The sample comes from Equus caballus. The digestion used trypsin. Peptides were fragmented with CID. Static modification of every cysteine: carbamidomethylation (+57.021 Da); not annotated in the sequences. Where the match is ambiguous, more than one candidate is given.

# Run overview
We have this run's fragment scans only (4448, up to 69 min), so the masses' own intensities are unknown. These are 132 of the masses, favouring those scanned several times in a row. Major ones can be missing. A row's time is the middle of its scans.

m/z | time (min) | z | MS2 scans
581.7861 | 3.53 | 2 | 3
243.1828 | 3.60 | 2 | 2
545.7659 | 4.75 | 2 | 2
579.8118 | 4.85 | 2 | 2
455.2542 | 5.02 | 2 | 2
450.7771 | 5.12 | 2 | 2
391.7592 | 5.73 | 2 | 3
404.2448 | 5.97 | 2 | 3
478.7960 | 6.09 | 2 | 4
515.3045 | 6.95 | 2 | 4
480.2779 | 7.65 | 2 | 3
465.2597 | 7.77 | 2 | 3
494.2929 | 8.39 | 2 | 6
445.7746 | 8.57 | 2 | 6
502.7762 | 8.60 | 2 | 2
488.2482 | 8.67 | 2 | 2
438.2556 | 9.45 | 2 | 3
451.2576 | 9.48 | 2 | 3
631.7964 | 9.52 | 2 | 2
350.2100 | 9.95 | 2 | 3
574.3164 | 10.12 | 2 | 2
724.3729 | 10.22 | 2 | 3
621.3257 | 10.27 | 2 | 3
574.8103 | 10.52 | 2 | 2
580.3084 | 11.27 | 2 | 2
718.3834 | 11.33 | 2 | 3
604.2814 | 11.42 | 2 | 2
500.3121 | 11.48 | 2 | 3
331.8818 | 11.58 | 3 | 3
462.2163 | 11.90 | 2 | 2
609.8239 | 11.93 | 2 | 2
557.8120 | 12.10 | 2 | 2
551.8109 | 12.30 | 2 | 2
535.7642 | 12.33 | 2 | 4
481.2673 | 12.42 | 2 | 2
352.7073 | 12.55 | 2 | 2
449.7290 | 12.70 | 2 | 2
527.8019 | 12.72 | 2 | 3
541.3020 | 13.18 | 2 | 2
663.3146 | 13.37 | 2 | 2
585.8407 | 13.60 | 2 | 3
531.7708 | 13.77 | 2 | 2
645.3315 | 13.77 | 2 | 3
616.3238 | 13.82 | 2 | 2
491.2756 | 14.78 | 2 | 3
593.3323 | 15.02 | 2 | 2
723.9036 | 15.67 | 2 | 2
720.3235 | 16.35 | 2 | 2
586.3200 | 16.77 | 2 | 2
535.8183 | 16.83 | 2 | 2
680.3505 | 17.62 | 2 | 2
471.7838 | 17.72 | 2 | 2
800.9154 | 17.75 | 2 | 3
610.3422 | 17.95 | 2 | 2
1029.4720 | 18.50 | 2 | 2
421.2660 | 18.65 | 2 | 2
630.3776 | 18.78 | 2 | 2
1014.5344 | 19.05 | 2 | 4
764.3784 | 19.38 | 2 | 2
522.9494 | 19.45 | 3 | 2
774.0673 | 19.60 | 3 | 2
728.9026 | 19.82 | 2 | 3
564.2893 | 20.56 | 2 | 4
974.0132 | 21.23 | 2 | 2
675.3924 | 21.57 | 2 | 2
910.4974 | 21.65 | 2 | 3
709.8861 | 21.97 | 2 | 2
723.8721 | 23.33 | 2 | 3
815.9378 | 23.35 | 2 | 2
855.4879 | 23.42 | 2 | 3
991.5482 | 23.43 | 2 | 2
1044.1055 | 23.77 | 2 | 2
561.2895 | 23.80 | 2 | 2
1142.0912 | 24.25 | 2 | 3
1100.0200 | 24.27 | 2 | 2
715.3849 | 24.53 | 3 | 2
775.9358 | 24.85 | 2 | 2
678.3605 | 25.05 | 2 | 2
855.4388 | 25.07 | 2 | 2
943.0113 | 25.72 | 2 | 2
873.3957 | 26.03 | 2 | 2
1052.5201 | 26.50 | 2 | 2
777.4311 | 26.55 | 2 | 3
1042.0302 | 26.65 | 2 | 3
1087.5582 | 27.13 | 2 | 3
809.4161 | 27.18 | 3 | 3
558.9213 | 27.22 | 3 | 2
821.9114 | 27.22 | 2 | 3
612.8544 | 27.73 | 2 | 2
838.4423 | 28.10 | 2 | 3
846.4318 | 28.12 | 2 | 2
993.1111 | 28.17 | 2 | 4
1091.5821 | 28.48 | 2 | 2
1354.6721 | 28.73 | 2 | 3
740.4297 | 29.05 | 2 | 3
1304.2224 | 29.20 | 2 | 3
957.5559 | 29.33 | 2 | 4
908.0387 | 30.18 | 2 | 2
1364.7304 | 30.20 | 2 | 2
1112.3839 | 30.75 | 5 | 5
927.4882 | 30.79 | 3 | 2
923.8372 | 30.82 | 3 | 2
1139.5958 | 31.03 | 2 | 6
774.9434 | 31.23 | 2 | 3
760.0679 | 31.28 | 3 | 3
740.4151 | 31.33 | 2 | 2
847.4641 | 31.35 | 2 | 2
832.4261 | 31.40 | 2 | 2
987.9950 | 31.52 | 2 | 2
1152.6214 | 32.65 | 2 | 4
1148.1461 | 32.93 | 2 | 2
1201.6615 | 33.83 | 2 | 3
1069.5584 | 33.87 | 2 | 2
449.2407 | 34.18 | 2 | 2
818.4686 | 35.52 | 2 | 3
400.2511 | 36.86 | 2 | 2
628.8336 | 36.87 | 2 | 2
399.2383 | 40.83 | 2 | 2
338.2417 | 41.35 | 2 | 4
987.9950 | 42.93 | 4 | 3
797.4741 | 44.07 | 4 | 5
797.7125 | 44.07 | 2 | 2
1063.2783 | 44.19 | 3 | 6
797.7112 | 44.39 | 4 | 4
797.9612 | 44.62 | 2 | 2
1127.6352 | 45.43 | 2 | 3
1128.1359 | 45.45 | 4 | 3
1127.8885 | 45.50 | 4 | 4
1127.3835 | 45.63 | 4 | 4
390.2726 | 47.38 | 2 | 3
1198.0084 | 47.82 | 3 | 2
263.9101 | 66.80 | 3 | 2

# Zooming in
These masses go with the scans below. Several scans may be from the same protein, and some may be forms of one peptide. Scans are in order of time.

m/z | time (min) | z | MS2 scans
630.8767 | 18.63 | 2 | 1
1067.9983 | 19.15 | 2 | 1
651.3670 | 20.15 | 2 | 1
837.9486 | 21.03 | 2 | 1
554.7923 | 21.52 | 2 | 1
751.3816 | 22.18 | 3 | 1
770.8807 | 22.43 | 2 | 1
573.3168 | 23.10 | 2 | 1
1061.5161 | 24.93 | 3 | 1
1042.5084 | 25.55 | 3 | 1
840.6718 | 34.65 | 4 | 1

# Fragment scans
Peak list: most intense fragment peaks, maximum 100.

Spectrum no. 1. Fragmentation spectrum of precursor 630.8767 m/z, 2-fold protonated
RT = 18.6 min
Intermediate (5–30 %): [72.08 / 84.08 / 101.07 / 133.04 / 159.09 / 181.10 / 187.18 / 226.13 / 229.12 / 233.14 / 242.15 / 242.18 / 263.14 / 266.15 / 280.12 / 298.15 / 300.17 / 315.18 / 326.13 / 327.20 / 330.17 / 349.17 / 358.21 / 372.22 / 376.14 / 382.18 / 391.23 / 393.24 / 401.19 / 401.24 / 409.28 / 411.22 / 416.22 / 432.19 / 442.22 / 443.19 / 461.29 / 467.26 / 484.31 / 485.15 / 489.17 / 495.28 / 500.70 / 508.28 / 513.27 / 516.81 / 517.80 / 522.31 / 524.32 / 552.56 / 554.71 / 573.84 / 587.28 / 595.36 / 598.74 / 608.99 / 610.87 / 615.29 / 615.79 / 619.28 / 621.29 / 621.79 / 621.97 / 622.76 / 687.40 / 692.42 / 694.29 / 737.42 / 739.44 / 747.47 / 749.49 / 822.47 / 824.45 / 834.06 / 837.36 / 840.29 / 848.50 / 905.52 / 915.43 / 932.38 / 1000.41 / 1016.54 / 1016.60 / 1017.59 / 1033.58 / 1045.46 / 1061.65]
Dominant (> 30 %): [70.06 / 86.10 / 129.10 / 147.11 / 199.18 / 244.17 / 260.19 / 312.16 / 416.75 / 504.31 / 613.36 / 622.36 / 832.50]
Proposed peptide: unknown

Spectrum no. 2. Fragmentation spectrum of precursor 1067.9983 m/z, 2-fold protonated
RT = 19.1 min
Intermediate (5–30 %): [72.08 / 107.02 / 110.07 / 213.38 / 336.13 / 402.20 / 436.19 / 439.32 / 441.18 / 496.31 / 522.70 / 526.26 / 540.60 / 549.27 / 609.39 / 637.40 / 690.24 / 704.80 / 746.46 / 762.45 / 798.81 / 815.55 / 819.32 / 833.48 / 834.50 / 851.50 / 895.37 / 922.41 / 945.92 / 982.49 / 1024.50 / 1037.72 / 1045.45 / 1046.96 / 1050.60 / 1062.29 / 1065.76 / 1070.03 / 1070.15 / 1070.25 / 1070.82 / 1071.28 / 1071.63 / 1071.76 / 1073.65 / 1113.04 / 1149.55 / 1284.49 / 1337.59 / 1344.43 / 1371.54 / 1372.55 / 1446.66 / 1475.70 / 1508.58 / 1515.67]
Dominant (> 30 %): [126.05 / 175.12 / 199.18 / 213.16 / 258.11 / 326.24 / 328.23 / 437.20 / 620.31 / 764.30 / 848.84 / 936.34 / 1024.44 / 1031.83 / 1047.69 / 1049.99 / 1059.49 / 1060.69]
Proposed peptide: VIIITSHSMEECDALCTR (0.99)
Protein: ATP binding cassette subfamily A member 14 (ABCA14, F6UX18)
Peaks accounted for: imm V at 72.08, imm H at 110.07, y1 at 175.12, b2 at 213.16, b3 at 326.24, y3 at 436.19, b4 at 439.32, y4 at 549.27, b6-H2O at 609.39, y5 at 620.31, b7-H2O at 746.46, b8-H2O at 833.48, y14 2+ at 848.84, b8 at 851.50, y7 at 895.37, y8 at 1024.44, parent-NH3 2+ at 1059.49, y10 at 1284.49, y11 at 1371.54, y11 iso1 at 1372.55, y12 at 1508.58, b13 at 1515.67

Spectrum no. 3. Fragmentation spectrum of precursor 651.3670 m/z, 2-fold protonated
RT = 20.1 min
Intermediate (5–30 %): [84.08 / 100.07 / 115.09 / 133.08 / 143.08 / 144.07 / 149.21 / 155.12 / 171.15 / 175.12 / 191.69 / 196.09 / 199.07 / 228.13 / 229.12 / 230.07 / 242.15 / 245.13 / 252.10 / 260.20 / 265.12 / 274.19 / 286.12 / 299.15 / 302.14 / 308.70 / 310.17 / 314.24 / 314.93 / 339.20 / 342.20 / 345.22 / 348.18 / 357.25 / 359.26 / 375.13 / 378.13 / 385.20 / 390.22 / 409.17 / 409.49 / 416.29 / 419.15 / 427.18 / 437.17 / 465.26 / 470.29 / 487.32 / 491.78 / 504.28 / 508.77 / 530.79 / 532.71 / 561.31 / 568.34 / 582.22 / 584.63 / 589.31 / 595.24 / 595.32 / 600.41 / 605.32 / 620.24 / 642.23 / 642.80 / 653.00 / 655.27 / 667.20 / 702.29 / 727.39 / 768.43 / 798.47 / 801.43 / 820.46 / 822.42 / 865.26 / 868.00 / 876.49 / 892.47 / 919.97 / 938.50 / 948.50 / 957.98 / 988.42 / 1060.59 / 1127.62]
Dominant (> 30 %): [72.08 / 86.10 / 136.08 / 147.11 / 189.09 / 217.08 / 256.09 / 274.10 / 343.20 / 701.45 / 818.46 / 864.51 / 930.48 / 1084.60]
Proposed peptide: AAVLEAMTALRR (0.90)
Protein: Delta-aminolevulinic acid dehydratase (ALAD, A0A9L0RDT1)
Peaks accounted for: imm V at 72.08, imm L/I at 86.10, a2 at 115.09, b2 at 143.08, y1 at 175.12, b3 at 242.15, y8-H2O 2+ at 465.26, y9 2+ at 530.79, y7-NH3 at 801.43, y7 at 818.46, y8-NH3 at 930.48, y9 at 1060.59, b11 at 1127.62

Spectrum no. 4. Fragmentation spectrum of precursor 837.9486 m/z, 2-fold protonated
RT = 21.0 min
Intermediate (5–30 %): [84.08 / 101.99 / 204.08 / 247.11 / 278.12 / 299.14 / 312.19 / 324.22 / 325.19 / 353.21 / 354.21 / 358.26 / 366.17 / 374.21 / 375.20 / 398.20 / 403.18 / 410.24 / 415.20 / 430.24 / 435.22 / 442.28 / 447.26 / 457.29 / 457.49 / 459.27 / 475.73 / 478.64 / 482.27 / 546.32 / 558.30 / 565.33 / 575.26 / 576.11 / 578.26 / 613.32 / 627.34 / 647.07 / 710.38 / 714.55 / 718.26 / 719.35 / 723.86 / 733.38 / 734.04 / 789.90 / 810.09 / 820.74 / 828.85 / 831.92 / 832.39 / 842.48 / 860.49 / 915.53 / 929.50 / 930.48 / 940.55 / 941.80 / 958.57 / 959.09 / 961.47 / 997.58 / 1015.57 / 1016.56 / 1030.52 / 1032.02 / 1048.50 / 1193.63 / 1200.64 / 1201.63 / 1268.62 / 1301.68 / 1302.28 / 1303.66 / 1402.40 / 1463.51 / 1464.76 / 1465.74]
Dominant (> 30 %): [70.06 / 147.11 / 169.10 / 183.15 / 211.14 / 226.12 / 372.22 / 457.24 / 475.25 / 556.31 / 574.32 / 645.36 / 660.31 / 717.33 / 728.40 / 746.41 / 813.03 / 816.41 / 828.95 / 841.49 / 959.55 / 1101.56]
Proposed peptide: PIYTVATIVGCQPQK (0.99)
Protein: Actin like 9 (A0A3Q2HAZ2)
Peaks accounted for: imm P at 70.06, imm K-NH3 at 84.08, y1 at 147.11, a2 at 183.15, b2 at 211.14, internal QP at 226.12, y3-H2O at 354.21, y3 at 372.22, b3 at 374.21, internal YTVA at 435.22, b4-H2O at 457.24, b4 at 475.25, y4-H2O at 482.27, a5 at 546.32, b5-H2O at 556.31, b5 at 574.32, b6-H2O at 627.34, b6 at 645.36, y5 at 660.31, y6 at 717.33, y13-H2O 2+ at 723.86, b7-H2O at 728.40, b7 at 746.41, y7 at 816.41, parent-H2O 2+ at 828.95, b8-H2O at 841.49, y8 at 929.50, b9-H2O at 940.55, b9 at 958.57, b10-H2O at 997.58, b10 at 1015.57, y9 at 1030.52, y10 at 1101.56, y11 at 1200.64, y12 at 1301.68, b12 at 1303.66, y13 at 1464.76

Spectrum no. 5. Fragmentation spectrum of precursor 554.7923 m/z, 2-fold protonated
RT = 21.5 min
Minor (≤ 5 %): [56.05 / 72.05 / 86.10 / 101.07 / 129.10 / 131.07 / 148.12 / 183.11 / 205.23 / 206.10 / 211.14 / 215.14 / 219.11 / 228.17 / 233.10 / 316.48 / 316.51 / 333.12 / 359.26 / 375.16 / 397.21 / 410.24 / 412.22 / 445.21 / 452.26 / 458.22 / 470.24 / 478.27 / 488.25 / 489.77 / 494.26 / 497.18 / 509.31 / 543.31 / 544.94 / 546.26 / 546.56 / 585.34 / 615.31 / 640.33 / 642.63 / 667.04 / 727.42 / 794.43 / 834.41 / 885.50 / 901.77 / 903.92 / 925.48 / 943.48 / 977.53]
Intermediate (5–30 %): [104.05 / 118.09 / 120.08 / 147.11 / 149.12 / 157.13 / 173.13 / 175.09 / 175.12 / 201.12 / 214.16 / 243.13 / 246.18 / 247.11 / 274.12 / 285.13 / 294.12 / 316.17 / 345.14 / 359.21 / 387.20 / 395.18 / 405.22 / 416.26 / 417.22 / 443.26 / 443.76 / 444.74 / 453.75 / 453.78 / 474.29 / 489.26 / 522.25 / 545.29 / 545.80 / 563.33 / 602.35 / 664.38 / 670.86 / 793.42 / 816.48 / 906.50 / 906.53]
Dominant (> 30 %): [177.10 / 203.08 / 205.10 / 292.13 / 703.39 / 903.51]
Proposed peptide: MALETFIQR (0.99)
Protein: U3 small nucleolar RNA-interacting protein 2 (IQCF1, F6RPC7)
Peaks accounted for: imm L/I at 86.10, imm Q at 101.07, imm M at 104.05, imm F at 120.08, a2 at 175.09, y1 at 175.12, b2 at 203.08, b3 at 316.17, y6 2+ at 397.21, y3 at 416.26, a4 at 417.22, y7-H2O 2+ at 444.74, b4 at 445.21, y7 2+ at 453.75, b5 at 546.26, y4 at 563.33, y5 at 664.38, y6 at 793.42, y7 at 906.50, y8 at 977.53
Further peaks fit a co-eluting peptide: GFSLTQDLVK/2 at m/z 554.30, with y1 at 147.11, b2 at 205.10, y2 at 246.18, b3 at 292.13, y3 at 359.26, y4 at 474.29, y5 at 602.35, y6 at 703.39, y7 at 816.48, y8 at 903.51

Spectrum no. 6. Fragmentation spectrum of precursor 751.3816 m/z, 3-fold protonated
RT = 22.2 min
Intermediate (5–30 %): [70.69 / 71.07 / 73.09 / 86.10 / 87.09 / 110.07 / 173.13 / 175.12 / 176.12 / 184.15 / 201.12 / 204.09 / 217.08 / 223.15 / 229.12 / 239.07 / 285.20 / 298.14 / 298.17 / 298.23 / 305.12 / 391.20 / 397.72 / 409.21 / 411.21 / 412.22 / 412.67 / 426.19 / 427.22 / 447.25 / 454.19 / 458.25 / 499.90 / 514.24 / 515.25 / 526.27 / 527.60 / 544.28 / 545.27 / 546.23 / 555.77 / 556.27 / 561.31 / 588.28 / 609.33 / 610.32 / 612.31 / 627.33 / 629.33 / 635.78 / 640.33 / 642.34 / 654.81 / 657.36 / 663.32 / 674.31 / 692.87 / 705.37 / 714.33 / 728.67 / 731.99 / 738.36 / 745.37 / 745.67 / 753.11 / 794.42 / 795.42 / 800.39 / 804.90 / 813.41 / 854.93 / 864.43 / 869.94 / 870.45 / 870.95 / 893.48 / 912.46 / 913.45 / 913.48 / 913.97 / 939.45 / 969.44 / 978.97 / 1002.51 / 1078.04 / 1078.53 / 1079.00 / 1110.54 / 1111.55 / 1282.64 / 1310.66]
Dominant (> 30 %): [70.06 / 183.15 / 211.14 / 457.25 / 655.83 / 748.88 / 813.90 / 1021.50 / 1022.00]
Proposed peptide: PISESLESVSLGCVHISPANR (0.99)
Protein: Sperm acrosome associated 1 (SPACA1, A0A9L0SUM9)
Peaks accounted for: imm P at 70.06, imm L/I at 86.10, imm H at 110.07, internal IS-CO at 173.13, a2 at 183.15, internal IS at 201.12, b2 at 211.14, internal SE at 217.08, b3 at 298.17, y7 2+ at 397.72, b4 at 427.22, y8 2+ at 447.25, y4 at 457.25, b5 at 514.24, y5-H2O at 526.27, y5 at 544.28, y10 2+ at 555.77, y10 2+ iso1 at 556.27, b6-H2O at 609.33, y11 2+ at 612.31, b6 at 627.33, y6-NH3 at 640.33, y12 2+ at 655.83, y6 at 657.36, y13 2+ at 705.37, b7-H2O at 738.36, parent-H2O 3+ at 745.37, y14 2+ at 748.88, y7 at 794.42, y15 2+ at 813.41, y15 2+ iso1 at 813.90, b16 2+ at 854.93, y16 2+ at 869.94, y16 2+ iso1 at 870.45, y16 2+ iso2 at 870.95, y17 2+ at 913.45, y19 2+ at 1021.50, y19 2+ iso1 at 1022.00, y20 2+ at 1078.04, y10 at 1110.54, y12 at 1310.66

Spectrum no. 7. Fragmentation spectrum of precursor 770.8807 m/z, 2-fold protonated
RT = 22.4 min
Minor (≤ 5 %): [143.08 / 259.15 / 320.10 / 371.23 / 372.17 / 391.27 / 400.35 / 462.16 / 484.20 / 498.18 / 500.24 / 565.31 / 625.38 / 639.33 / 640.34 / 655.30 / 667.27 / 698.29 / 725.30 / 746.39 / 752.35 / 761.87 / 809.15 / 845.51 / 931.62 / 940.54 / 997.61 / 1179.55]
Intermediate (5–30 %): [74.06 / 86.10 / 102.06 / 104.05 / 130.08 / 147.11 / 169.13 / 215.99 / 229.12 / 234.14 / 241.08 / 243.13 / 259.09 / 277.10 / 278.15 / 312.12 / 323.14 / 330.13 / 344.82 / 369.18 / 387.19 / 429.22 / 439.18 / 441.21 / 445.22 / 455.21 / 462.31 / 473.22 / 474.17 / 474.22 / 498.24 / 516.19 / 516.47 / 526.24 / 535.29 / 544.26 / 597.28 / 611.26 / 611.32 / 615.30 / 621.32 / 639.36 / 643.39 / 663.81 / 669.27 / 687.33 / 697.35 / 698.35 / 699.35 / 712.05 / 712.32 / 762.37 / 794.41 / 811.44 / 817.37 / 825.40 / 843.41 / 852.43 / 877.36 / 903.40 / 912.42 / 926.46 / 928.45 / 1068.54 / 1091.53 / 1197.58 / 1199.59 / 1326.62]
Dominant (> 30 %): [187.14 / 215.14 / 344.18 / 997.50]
Proposed peptide: TLEEAADISLGYMK (0.99)
Protein: Isoaspartyl peptidase/L-asparaginase (ASRGL1, F6R089)
Peaks accounted for: imm L/I at 86.10, imm E at 102.06, imm M at 104.05, y1-NH3 at 130.08, y1 at 147.11, a2 at 187.14, b2 at 215.14, internal DI at 229.12, internal EE-H2O at 241.08, internal LE at 243.13, internal EE at 259.09, y2 at 278.15, internal EEA-H2O at 312.12, internal EEA at 330.13, b3 at 344.18, internal ISLG at 371.23, internal ADIS at 387.19, y3 at 441.21, a4 at 445.22, b4-H2O at 455.21, b4 at 473.22, y4 at 498.24, b5-H2O at 526.24, b5 at 544.26, b6-H2O at 597.28, y5 at 611.32, b6 at 615.30, y12-NH3 2+ at 655.30, y12 2+ at 663.81, y6 at 698.35, parent-H2O 2+ at 761.87, parent-NH3 2+ at 762.37, y7-NH3 at 794.41, y7 at 811.44, b8-H2O at 825.40, b8 at 843.41, b9-H2O at 912.42, y8 at 926.46, y9 at 997.50, y10 at 1068.54, y11-H2O at 1179.55, y11 at 1197.58, y12 at 1326.62

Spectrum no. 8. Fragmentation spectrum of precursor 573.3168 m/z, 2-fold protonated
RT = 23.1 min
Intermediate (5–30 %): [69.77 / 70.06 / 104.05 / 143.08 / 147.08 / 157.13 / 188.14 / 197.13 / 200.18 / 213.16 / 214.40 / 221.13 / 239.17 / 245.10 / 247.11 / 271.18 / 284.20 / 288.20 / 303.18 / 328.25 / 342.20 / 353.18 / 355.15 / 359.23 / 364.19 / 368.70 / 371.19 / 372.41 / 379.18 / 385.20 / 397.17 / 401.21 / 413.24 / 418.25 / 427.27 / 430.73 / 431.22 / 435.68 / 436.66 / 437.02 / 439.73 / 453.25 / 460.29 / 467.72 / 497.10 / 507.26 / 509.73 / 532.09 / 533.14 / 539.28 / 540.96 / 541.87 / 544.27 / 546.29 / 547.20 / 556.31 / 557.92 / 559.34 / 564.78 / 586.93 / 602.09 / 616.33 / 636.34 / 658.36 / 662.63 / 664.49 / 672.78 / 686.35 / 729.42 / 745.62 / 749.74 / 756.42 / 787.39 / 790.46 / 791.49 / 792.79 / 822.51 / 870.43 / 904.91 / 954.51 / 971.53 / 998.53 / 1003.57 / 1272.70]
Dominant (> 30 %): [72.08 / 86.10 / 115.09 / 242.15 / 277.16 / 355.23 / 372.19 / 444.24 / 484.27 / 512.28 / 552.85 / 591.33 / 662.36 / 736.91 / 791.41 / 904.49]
Relative to scan 3, this peptide measures about 156.10 Da lighter. Recurring here: that scan's b2 and b3. Moved by the same mass: scan 3's b11 to 971.53 (b10 here), y7 to 662.36 (y6 here), y9 to 904.49 (y8 here).
Proposed peptide: AAVLEAMTALR (0.99)
Protein: Delta-aminolevulinic acid dehydratase (ALAD, A0A9L0RDT1)
Peaks accounted for: imm V at 72.08, imm L/I at 86.10, imm M at 104.05, a2 at 115.09, b2 at 143.08, internal VL at 213.16, b3 at 242.15, y2-NH3 at 271.18, internal AVL at 284.20, y2 at 288.20, b4 at 355.23, y3 at 359.23, y8-NH3 2+ at 444.24, y4 at 460.29, b5 at 484.27, y5 at 591.33, a7 at 658.36, y6 at 662.36, b7 at 686.35, b8 at 787.39, y7 at 791.41, y8 at 904.49, b10 at 971.53, y9 at 1003.57

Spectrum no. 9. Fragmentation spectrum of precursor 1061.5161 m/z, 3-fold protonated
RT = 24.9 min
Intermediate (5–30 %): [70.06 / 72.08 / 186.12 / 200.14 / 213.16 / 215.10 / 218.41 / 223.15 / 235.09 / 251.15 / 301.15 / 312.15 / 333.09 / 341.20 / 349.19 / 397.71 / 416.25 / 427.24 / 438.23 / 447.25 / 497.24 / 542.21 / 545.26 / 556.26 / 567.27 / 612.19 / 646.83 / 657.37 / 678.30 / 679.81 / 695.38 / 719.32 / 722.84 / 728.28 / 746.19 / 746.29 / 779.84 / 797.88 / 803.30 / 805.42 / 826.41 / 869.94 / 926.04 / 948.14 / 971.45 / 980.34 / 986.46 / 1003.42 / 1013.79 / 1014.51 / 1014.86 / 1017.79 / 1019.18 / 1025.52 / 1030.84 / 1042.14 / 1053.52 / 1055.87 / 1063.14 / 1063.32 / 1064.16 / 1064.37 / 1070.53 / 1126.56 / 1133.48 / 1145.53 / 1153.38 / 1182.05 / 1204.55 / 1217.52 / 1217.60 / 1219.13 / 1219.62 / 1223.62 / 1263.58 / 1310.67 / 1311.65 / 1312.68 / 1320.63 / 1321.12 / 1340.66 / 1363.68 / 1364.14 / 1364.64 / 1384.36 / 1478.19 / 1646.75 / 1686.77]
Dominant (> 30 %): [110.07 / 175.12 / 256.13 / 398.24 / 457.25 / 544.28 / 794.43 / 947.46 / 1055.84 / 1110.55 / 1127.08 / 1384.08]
Against scan 6, the neutral mass is about 930.40 Da heavier. Recurring here: scan 6's y5, y6, y7, y7 2+, y8 2+, y10, y12 and y16 2+.
Proposed peptide: GAVDCGWGKPISESLESVSLGCVHISPANR (0.99)
Protein: Sperm acrosome associated 1 (SPACA1, A0A9L0SUM9)
Peaks accounted for: imm P at 70.06, imm V at 72.08, imm H at 110.07, y1 at 175.12, a3 at 200.14, internal SPA at 256.13, internal DCG at 333.09, y7 2+ at 397.71, y8 2+ at 447.25, y4 at 457.25, b6-H2O at 542.21, y5 at 544.28, y12-H2O 2+ at 646.83, y6 at 657.37, b14 2+ at 722.84, b7-H2O at 728.28, b7 at 746.29, y7 at 794.43, y16 2+ at 869.94, b19-H2O 2+ at 971.45, y9 at 1053.52, parent-NH3 3+ at 1055.84, y10 at 1110.55, y21 2+ at 1126.56, b22 2+ at 1145.53, y23 2+ at 1219.13, y23 2+ iso1 at 1219.62, y11 at 1223.62, b24 2+ at 1263.58, y12 at 1310.67, y25 2+ at 1340.66, y27 2+ at 1478.19, b16 at 1686.77

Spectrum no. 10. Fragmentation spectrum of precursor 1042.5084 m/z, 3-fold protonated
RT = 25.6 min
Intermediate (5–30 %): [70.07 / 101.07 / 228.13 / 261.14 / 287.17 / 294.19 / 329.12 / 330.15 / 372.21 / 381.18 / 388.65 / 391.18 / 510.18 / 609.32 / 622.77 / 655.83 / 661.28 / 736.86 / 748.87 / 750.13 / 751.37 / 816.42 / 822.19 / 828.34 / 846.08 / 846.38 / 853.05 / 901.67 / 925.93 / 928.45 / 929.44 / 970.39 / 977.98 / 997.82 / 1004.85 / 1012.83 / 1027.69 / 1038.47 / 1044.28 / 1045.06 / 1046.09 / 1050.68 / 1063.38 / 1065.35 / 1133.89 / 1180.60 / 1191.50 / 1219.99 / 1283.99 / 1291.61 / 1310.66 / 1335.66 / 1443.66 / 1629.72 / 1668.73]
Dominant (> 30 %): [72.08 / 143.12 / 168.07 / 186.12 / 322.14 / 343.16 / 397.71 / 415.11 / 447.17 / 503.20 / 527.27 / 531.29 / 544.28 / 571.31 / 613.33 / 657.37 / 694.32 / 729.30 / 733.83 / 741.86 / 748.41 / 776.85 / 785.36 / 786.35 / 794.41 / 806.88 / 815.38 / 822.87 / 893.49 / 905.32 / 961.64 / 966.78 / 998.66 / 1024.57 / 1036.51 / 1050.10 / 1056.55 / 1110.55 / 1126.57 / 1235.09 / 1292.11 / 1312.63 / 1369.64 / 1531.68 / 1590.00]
Against scan 9, the neutral mass is about 57.02 Da lighter. The peaks in common include scan 9's y5, y6, y7, y7 2+, y10, y12 and y21 2+. Moved by the same mass, divided by the ion's charge: scan 9's b14 2+ to 694.32 (b13 2+ here), b24 2+ to 1235.09 (b23 2+ here).
Proposed peptide: AVDCGWGKPISESLESVSLGCVHISPANR (0.90)
Protein: Sperm acrosome associated 1 (SPACA1, A0A9L0SUM9)
Peaks accounted for: imm P at 70.07, imm V at 72.08, a2 at 143.12, y7 2+ at 397.71, b5 at 503.20, y9 2+ at 527.27, y5 at 544.28, y12 2+ at 655.83, y6 at 657.37, b13 2+ at 694.32, b14-H2O 2+ at 741.86, y14 2+ at 748.87, y7 at 794.41, b15-NH3 2+ at 806.88, b15 2+ at 815.38, y8 at 893.49, y18 2+ at 977.98, parent-H2O 3+ at 1036.51, y10 at 1110.55, y21 2+ at 1126.57, b23 2+ at 1235.09, b24 2+ at 1291.61, b24 2+ iso1 at 1292.11, y12 at 1310.66, b13-H2O at 1369.64

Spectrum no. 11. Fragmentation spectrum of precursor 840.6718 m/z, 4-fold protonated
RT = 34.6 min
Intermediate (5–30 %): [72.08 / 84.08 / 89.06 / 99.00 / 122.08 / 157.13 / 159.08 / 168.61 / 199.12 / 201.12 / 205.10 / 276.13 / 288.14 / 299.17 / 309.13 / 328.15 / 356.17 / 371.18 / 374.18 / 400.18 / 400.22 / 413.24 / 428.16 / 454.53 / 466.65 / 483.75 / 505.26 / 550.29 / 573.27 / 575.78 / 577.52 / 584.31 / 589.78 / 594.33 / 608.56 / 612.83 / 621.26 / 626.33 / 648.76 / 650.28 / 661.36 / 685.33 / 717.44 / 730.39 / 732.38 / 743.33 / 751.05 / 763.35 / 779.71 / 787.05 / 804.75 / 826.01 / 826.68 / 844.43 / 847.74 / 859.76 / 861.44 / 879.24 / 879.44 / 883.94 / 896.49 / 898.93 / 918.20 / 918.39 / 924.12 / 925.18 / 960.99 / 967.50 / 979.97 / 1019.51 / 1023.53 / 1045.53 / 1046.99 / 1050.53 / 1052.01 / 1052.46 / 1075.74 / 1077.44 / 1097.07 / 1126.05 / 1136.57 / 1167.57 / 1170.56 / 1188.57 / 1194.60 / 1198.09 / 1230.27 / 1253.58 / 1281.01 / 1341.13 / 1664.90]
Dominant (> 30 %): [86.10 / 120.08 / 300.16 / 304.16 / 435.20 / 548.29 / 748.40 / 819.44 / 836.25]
Proposed peptide: LADLCTGLQGFLIFHSFGGGTGSGFASLLMER (0.90)
Protein: Tubulin alpha chain (LOC100072403, A0A3Q2HH45)
Peaks accounted for: imm L/I at 86.10, imm F at 120.08, a2 at 157.13, internal TG at 159.08, internal SL at 201.12, internal GF at 205.10, internal GFA at 276.13, b3 at 300.16, y2 at 304.16, b4 at 413.24, y3 at 435.20, y8 2+ at 483.75, y4 at 548.29, b5 at 573.27, y11-NH3 2+ at 575.78, y5 at 661.36, y6-H2O at 730.39, y6 at 748.40, y7 at 819.44, b8 at 844.43, b17 2+ at 960.99, y9 at 1023.53, y11 at 1167.57, b24-H2O 2+ at 1188.57, y23 2+ at 1194.60, b27-H2O 2+ at 1341.13

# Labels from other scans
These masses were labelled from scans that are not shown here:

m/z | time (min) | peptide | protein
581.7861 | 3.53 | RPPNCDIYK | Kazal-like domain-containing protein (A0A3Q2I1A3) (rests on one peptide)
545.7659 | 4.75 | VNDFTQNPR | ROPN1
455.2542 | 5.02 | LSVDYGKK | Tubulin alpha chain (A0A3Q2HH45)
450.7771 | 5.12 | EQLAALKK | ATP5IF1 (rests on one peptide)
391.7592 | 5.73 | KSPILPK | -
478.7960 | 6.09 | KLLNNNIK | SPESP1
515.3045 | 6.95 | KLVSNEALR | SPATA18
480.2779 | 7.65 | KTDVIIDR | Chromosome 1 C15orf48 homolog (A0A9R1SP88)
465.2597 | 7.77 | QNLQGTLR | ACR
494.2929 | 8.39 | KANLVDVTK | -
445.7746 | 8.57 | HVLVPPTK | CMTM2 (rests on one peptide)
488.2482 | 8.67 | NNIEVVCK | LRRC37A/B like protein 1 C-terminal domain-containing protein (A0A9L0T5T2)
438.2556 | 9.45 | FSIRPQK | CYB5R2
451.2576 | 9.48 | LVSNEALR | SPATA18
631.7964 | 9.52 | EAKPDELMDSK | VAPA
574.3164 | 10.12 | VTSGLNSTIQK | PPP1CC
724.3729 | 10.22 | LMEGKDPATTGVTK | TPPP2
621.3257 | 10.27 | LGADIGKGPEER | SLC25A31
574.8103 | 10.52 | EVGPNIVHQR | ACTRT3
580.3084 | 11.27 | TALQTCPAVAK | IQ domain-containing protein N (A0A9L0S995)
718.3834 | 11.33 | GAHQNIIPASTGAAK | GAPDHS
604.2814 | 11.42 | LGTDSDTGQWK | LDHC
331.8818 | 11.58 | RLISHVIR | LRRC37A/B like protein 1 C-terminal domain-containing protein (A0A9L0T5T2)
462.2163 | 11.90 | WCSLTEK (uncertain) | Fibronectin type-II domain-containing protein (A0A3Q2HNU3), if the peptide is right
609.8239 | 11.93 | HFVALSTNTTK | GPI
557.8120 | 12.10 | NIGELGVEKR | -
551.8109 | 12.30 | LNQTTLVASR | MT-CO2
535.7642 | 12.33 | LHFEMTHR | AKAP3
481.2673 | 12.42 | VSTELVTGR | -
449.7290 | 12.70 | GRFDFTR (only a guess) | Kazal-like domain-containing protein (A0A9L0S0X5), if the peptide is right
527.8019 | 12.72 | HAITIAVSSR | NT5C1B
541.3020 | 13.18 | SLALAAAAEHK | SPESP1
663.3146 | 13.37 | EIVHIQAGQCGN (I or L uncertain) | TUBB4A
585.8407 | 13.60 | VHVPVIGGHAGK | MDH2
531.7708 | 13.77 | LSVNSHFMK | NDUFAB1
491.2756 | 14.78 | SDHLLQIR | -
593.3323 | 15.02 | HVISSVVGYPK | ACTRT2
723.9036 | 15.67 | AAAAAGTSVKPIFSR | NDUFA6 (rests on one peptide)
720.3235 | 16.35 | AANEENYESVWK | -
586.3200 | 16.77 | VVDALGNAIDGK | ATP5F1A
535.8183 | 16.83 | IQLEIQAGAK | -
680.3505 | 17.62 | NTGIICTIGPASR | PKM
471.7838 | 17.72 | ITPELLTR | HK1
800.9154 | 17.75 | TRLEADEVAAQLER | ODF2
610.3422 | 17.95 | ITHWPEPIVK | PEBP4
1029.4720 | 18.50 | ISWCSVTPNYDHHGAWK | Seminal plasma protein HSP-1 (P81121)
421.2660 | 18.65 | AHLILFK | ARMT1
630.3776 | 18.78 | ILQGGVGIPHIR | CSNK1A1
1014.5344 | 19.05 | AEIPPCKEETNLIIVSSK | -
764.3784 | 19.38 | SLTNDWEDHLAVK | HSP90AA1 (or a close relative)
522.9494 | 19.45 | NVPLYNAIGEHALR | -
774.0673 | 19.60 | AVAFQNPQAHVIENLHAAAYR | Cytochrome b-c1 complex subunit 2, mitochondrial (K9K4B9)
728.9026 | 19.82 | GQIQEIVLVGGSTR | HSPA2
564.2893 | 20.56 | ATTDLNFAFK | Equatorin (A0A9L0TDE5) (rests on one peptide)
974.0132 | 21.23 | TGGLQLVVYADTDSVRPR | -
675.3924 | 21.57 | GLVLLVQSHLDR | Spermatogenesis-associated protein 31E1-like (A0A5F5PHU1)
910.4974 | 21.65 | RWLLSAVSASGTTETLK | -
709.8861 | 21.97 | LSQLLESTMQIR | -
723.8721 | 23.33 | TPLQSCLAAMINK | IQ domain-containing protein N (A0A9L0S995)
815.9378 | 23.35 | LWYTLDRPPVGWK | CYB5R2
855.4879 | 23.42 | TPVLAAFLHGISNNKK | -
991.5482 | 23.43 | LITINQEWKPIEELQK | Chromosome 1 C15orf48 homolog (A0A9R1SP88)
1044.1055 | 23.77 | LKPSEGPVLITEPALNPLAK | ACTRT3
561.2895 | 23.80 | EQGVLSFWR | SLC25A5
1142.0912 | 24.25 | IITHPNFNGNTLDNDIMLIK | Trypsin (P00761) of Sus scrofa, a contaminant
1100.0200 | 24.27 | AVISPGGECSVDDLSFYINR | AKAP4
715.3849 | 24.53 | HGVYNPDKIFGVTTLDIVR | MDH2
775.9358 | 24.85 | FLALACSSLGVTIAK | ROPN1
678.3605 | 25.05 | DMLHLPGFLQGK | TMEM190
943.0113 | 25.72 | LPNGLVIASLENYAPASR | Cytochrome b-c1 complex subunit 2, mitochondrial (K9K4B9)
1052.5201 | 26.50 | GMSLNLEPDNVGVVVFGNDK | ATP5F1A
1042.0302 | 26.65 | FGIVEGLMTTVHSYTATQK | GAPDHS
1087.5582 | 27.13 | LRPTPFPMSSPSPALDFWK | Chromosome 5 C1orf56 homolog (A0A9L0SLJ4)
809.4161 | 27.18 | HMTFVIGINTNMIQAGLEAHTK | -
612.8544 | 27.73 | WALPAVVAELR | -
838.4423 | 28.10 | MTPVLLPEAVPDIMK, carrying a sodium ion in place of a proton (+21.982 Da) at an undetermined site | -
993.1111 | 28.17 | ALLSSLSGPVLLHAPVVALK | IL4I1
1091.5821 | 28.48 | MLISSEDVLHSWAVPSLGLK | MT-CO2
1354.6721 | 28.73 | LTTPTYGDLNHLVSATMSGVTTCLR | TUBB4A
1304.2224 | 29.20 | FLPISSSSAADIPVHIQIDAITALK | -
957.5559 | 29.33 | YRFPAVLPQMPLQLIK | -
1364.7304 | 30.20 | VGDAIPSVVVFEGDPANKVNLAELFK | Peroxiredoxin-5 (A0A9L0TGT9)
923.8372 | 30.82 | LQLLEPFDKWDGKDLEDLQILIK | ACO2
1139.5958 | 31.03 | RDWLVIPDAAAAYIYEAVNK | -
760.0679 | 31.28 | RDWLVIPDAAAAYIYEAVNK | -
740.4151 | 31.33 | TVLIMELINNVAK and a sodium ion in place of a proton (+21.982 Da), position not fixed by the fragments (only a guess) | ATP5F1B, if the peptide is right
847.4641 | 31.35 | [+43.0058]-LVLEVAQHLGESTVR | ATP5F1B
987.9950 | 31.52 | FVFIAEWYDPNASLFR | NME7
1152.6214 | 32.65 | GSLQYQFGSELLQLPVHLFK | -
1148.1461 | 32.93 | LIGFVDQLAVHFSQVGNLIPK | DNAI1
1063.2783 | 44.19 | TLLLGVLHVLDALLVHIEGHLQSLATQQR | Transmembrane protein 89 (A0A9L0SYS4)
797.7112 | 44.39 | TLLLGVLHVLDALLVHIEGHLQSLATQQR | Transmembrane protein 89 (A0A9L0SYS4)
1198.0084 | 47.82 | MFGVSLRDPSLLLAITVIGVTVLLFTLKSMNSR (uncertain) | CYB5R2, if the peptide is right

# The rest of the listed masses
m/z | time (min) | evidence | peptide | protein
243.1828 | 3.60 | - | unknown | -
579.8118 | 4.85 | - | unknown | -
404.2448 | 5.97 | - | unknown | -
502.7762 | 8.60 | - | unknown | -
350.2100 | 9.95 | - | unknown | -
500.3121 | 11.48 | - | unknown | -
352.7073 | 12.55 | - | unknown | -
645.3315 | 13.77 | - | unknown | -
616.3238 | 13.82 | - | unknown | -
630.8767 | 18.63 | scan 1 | unknown | -
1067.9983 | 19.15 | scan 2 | VIIITSHSMEECDALCTR | ABCA14
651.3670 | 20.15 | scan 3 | AAVLEAMTALRR | ALAD
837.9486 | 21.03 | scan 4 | PIYTVATIVGCQPQK | Actin like 9 (A0A3Q2HAZ2)
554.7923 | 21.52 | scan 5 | MALETFIQR | IQCF1
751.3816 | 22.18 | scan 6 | PISESLESVSLGCVHISPANR | SPACA1
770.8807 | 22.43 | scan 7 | TLEEAADISLGYMK | ASRGL1
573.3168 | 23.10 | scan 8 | AAVLEAMTALR | ALAD
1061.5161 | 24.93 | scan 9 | GAVDCGWGKPISESLESVSLGCVHISPANR | SPACA1
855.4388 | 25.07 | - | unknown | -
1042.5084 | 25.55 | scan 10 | AVDCGWGKPISESLESVSLGCVHISPANR | SPACA1
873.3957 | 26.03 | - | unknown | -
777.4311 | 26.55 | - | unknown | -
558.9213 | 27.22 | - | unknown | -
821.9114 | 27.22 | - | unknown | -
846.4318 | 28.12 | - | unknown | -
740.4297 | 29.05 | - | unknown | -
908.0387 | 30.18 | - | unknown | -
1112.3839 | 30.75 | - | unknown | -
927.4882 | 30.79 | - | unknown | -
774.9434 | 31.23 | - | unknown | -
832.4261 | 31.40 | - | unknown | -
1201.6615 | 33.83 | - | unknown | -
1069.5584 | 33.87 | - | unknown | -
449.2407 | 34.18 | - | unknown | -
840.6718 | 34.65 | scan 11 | LADLCTGLQGFLIFHSFGGGTGSGFASLLMER | Tubulin alpha chain (A0A3Q2HH45)
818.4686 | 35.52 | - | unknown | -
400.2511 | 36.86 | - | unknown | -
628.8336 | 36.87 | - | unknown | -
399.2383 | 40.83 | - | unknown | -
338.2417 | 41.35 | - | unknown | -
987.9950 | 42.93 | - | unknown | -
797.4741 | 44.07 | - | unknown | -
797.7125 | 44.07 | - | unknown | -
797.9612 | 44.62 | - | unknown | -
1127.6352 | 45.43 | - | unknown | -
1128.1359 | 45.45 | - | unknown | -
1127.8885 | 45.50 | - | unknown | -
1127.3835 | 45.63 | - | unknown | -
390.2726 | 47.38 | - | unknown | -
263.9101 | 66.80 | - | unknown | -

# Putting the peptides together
- Scans 3 and 8: 2 peptides of Delta-aminolevulinic acid dehydratase (ALAD, A0A9L0RDT1). These scans cover residues 346-357 of its 377 residues.
- Scans 6, 9 and 10: 3 peptides of Sperm acrosome associated 1 (SPACA1, A0A9L0SUM9). These scans cover residues 123-152 of its 301 residues.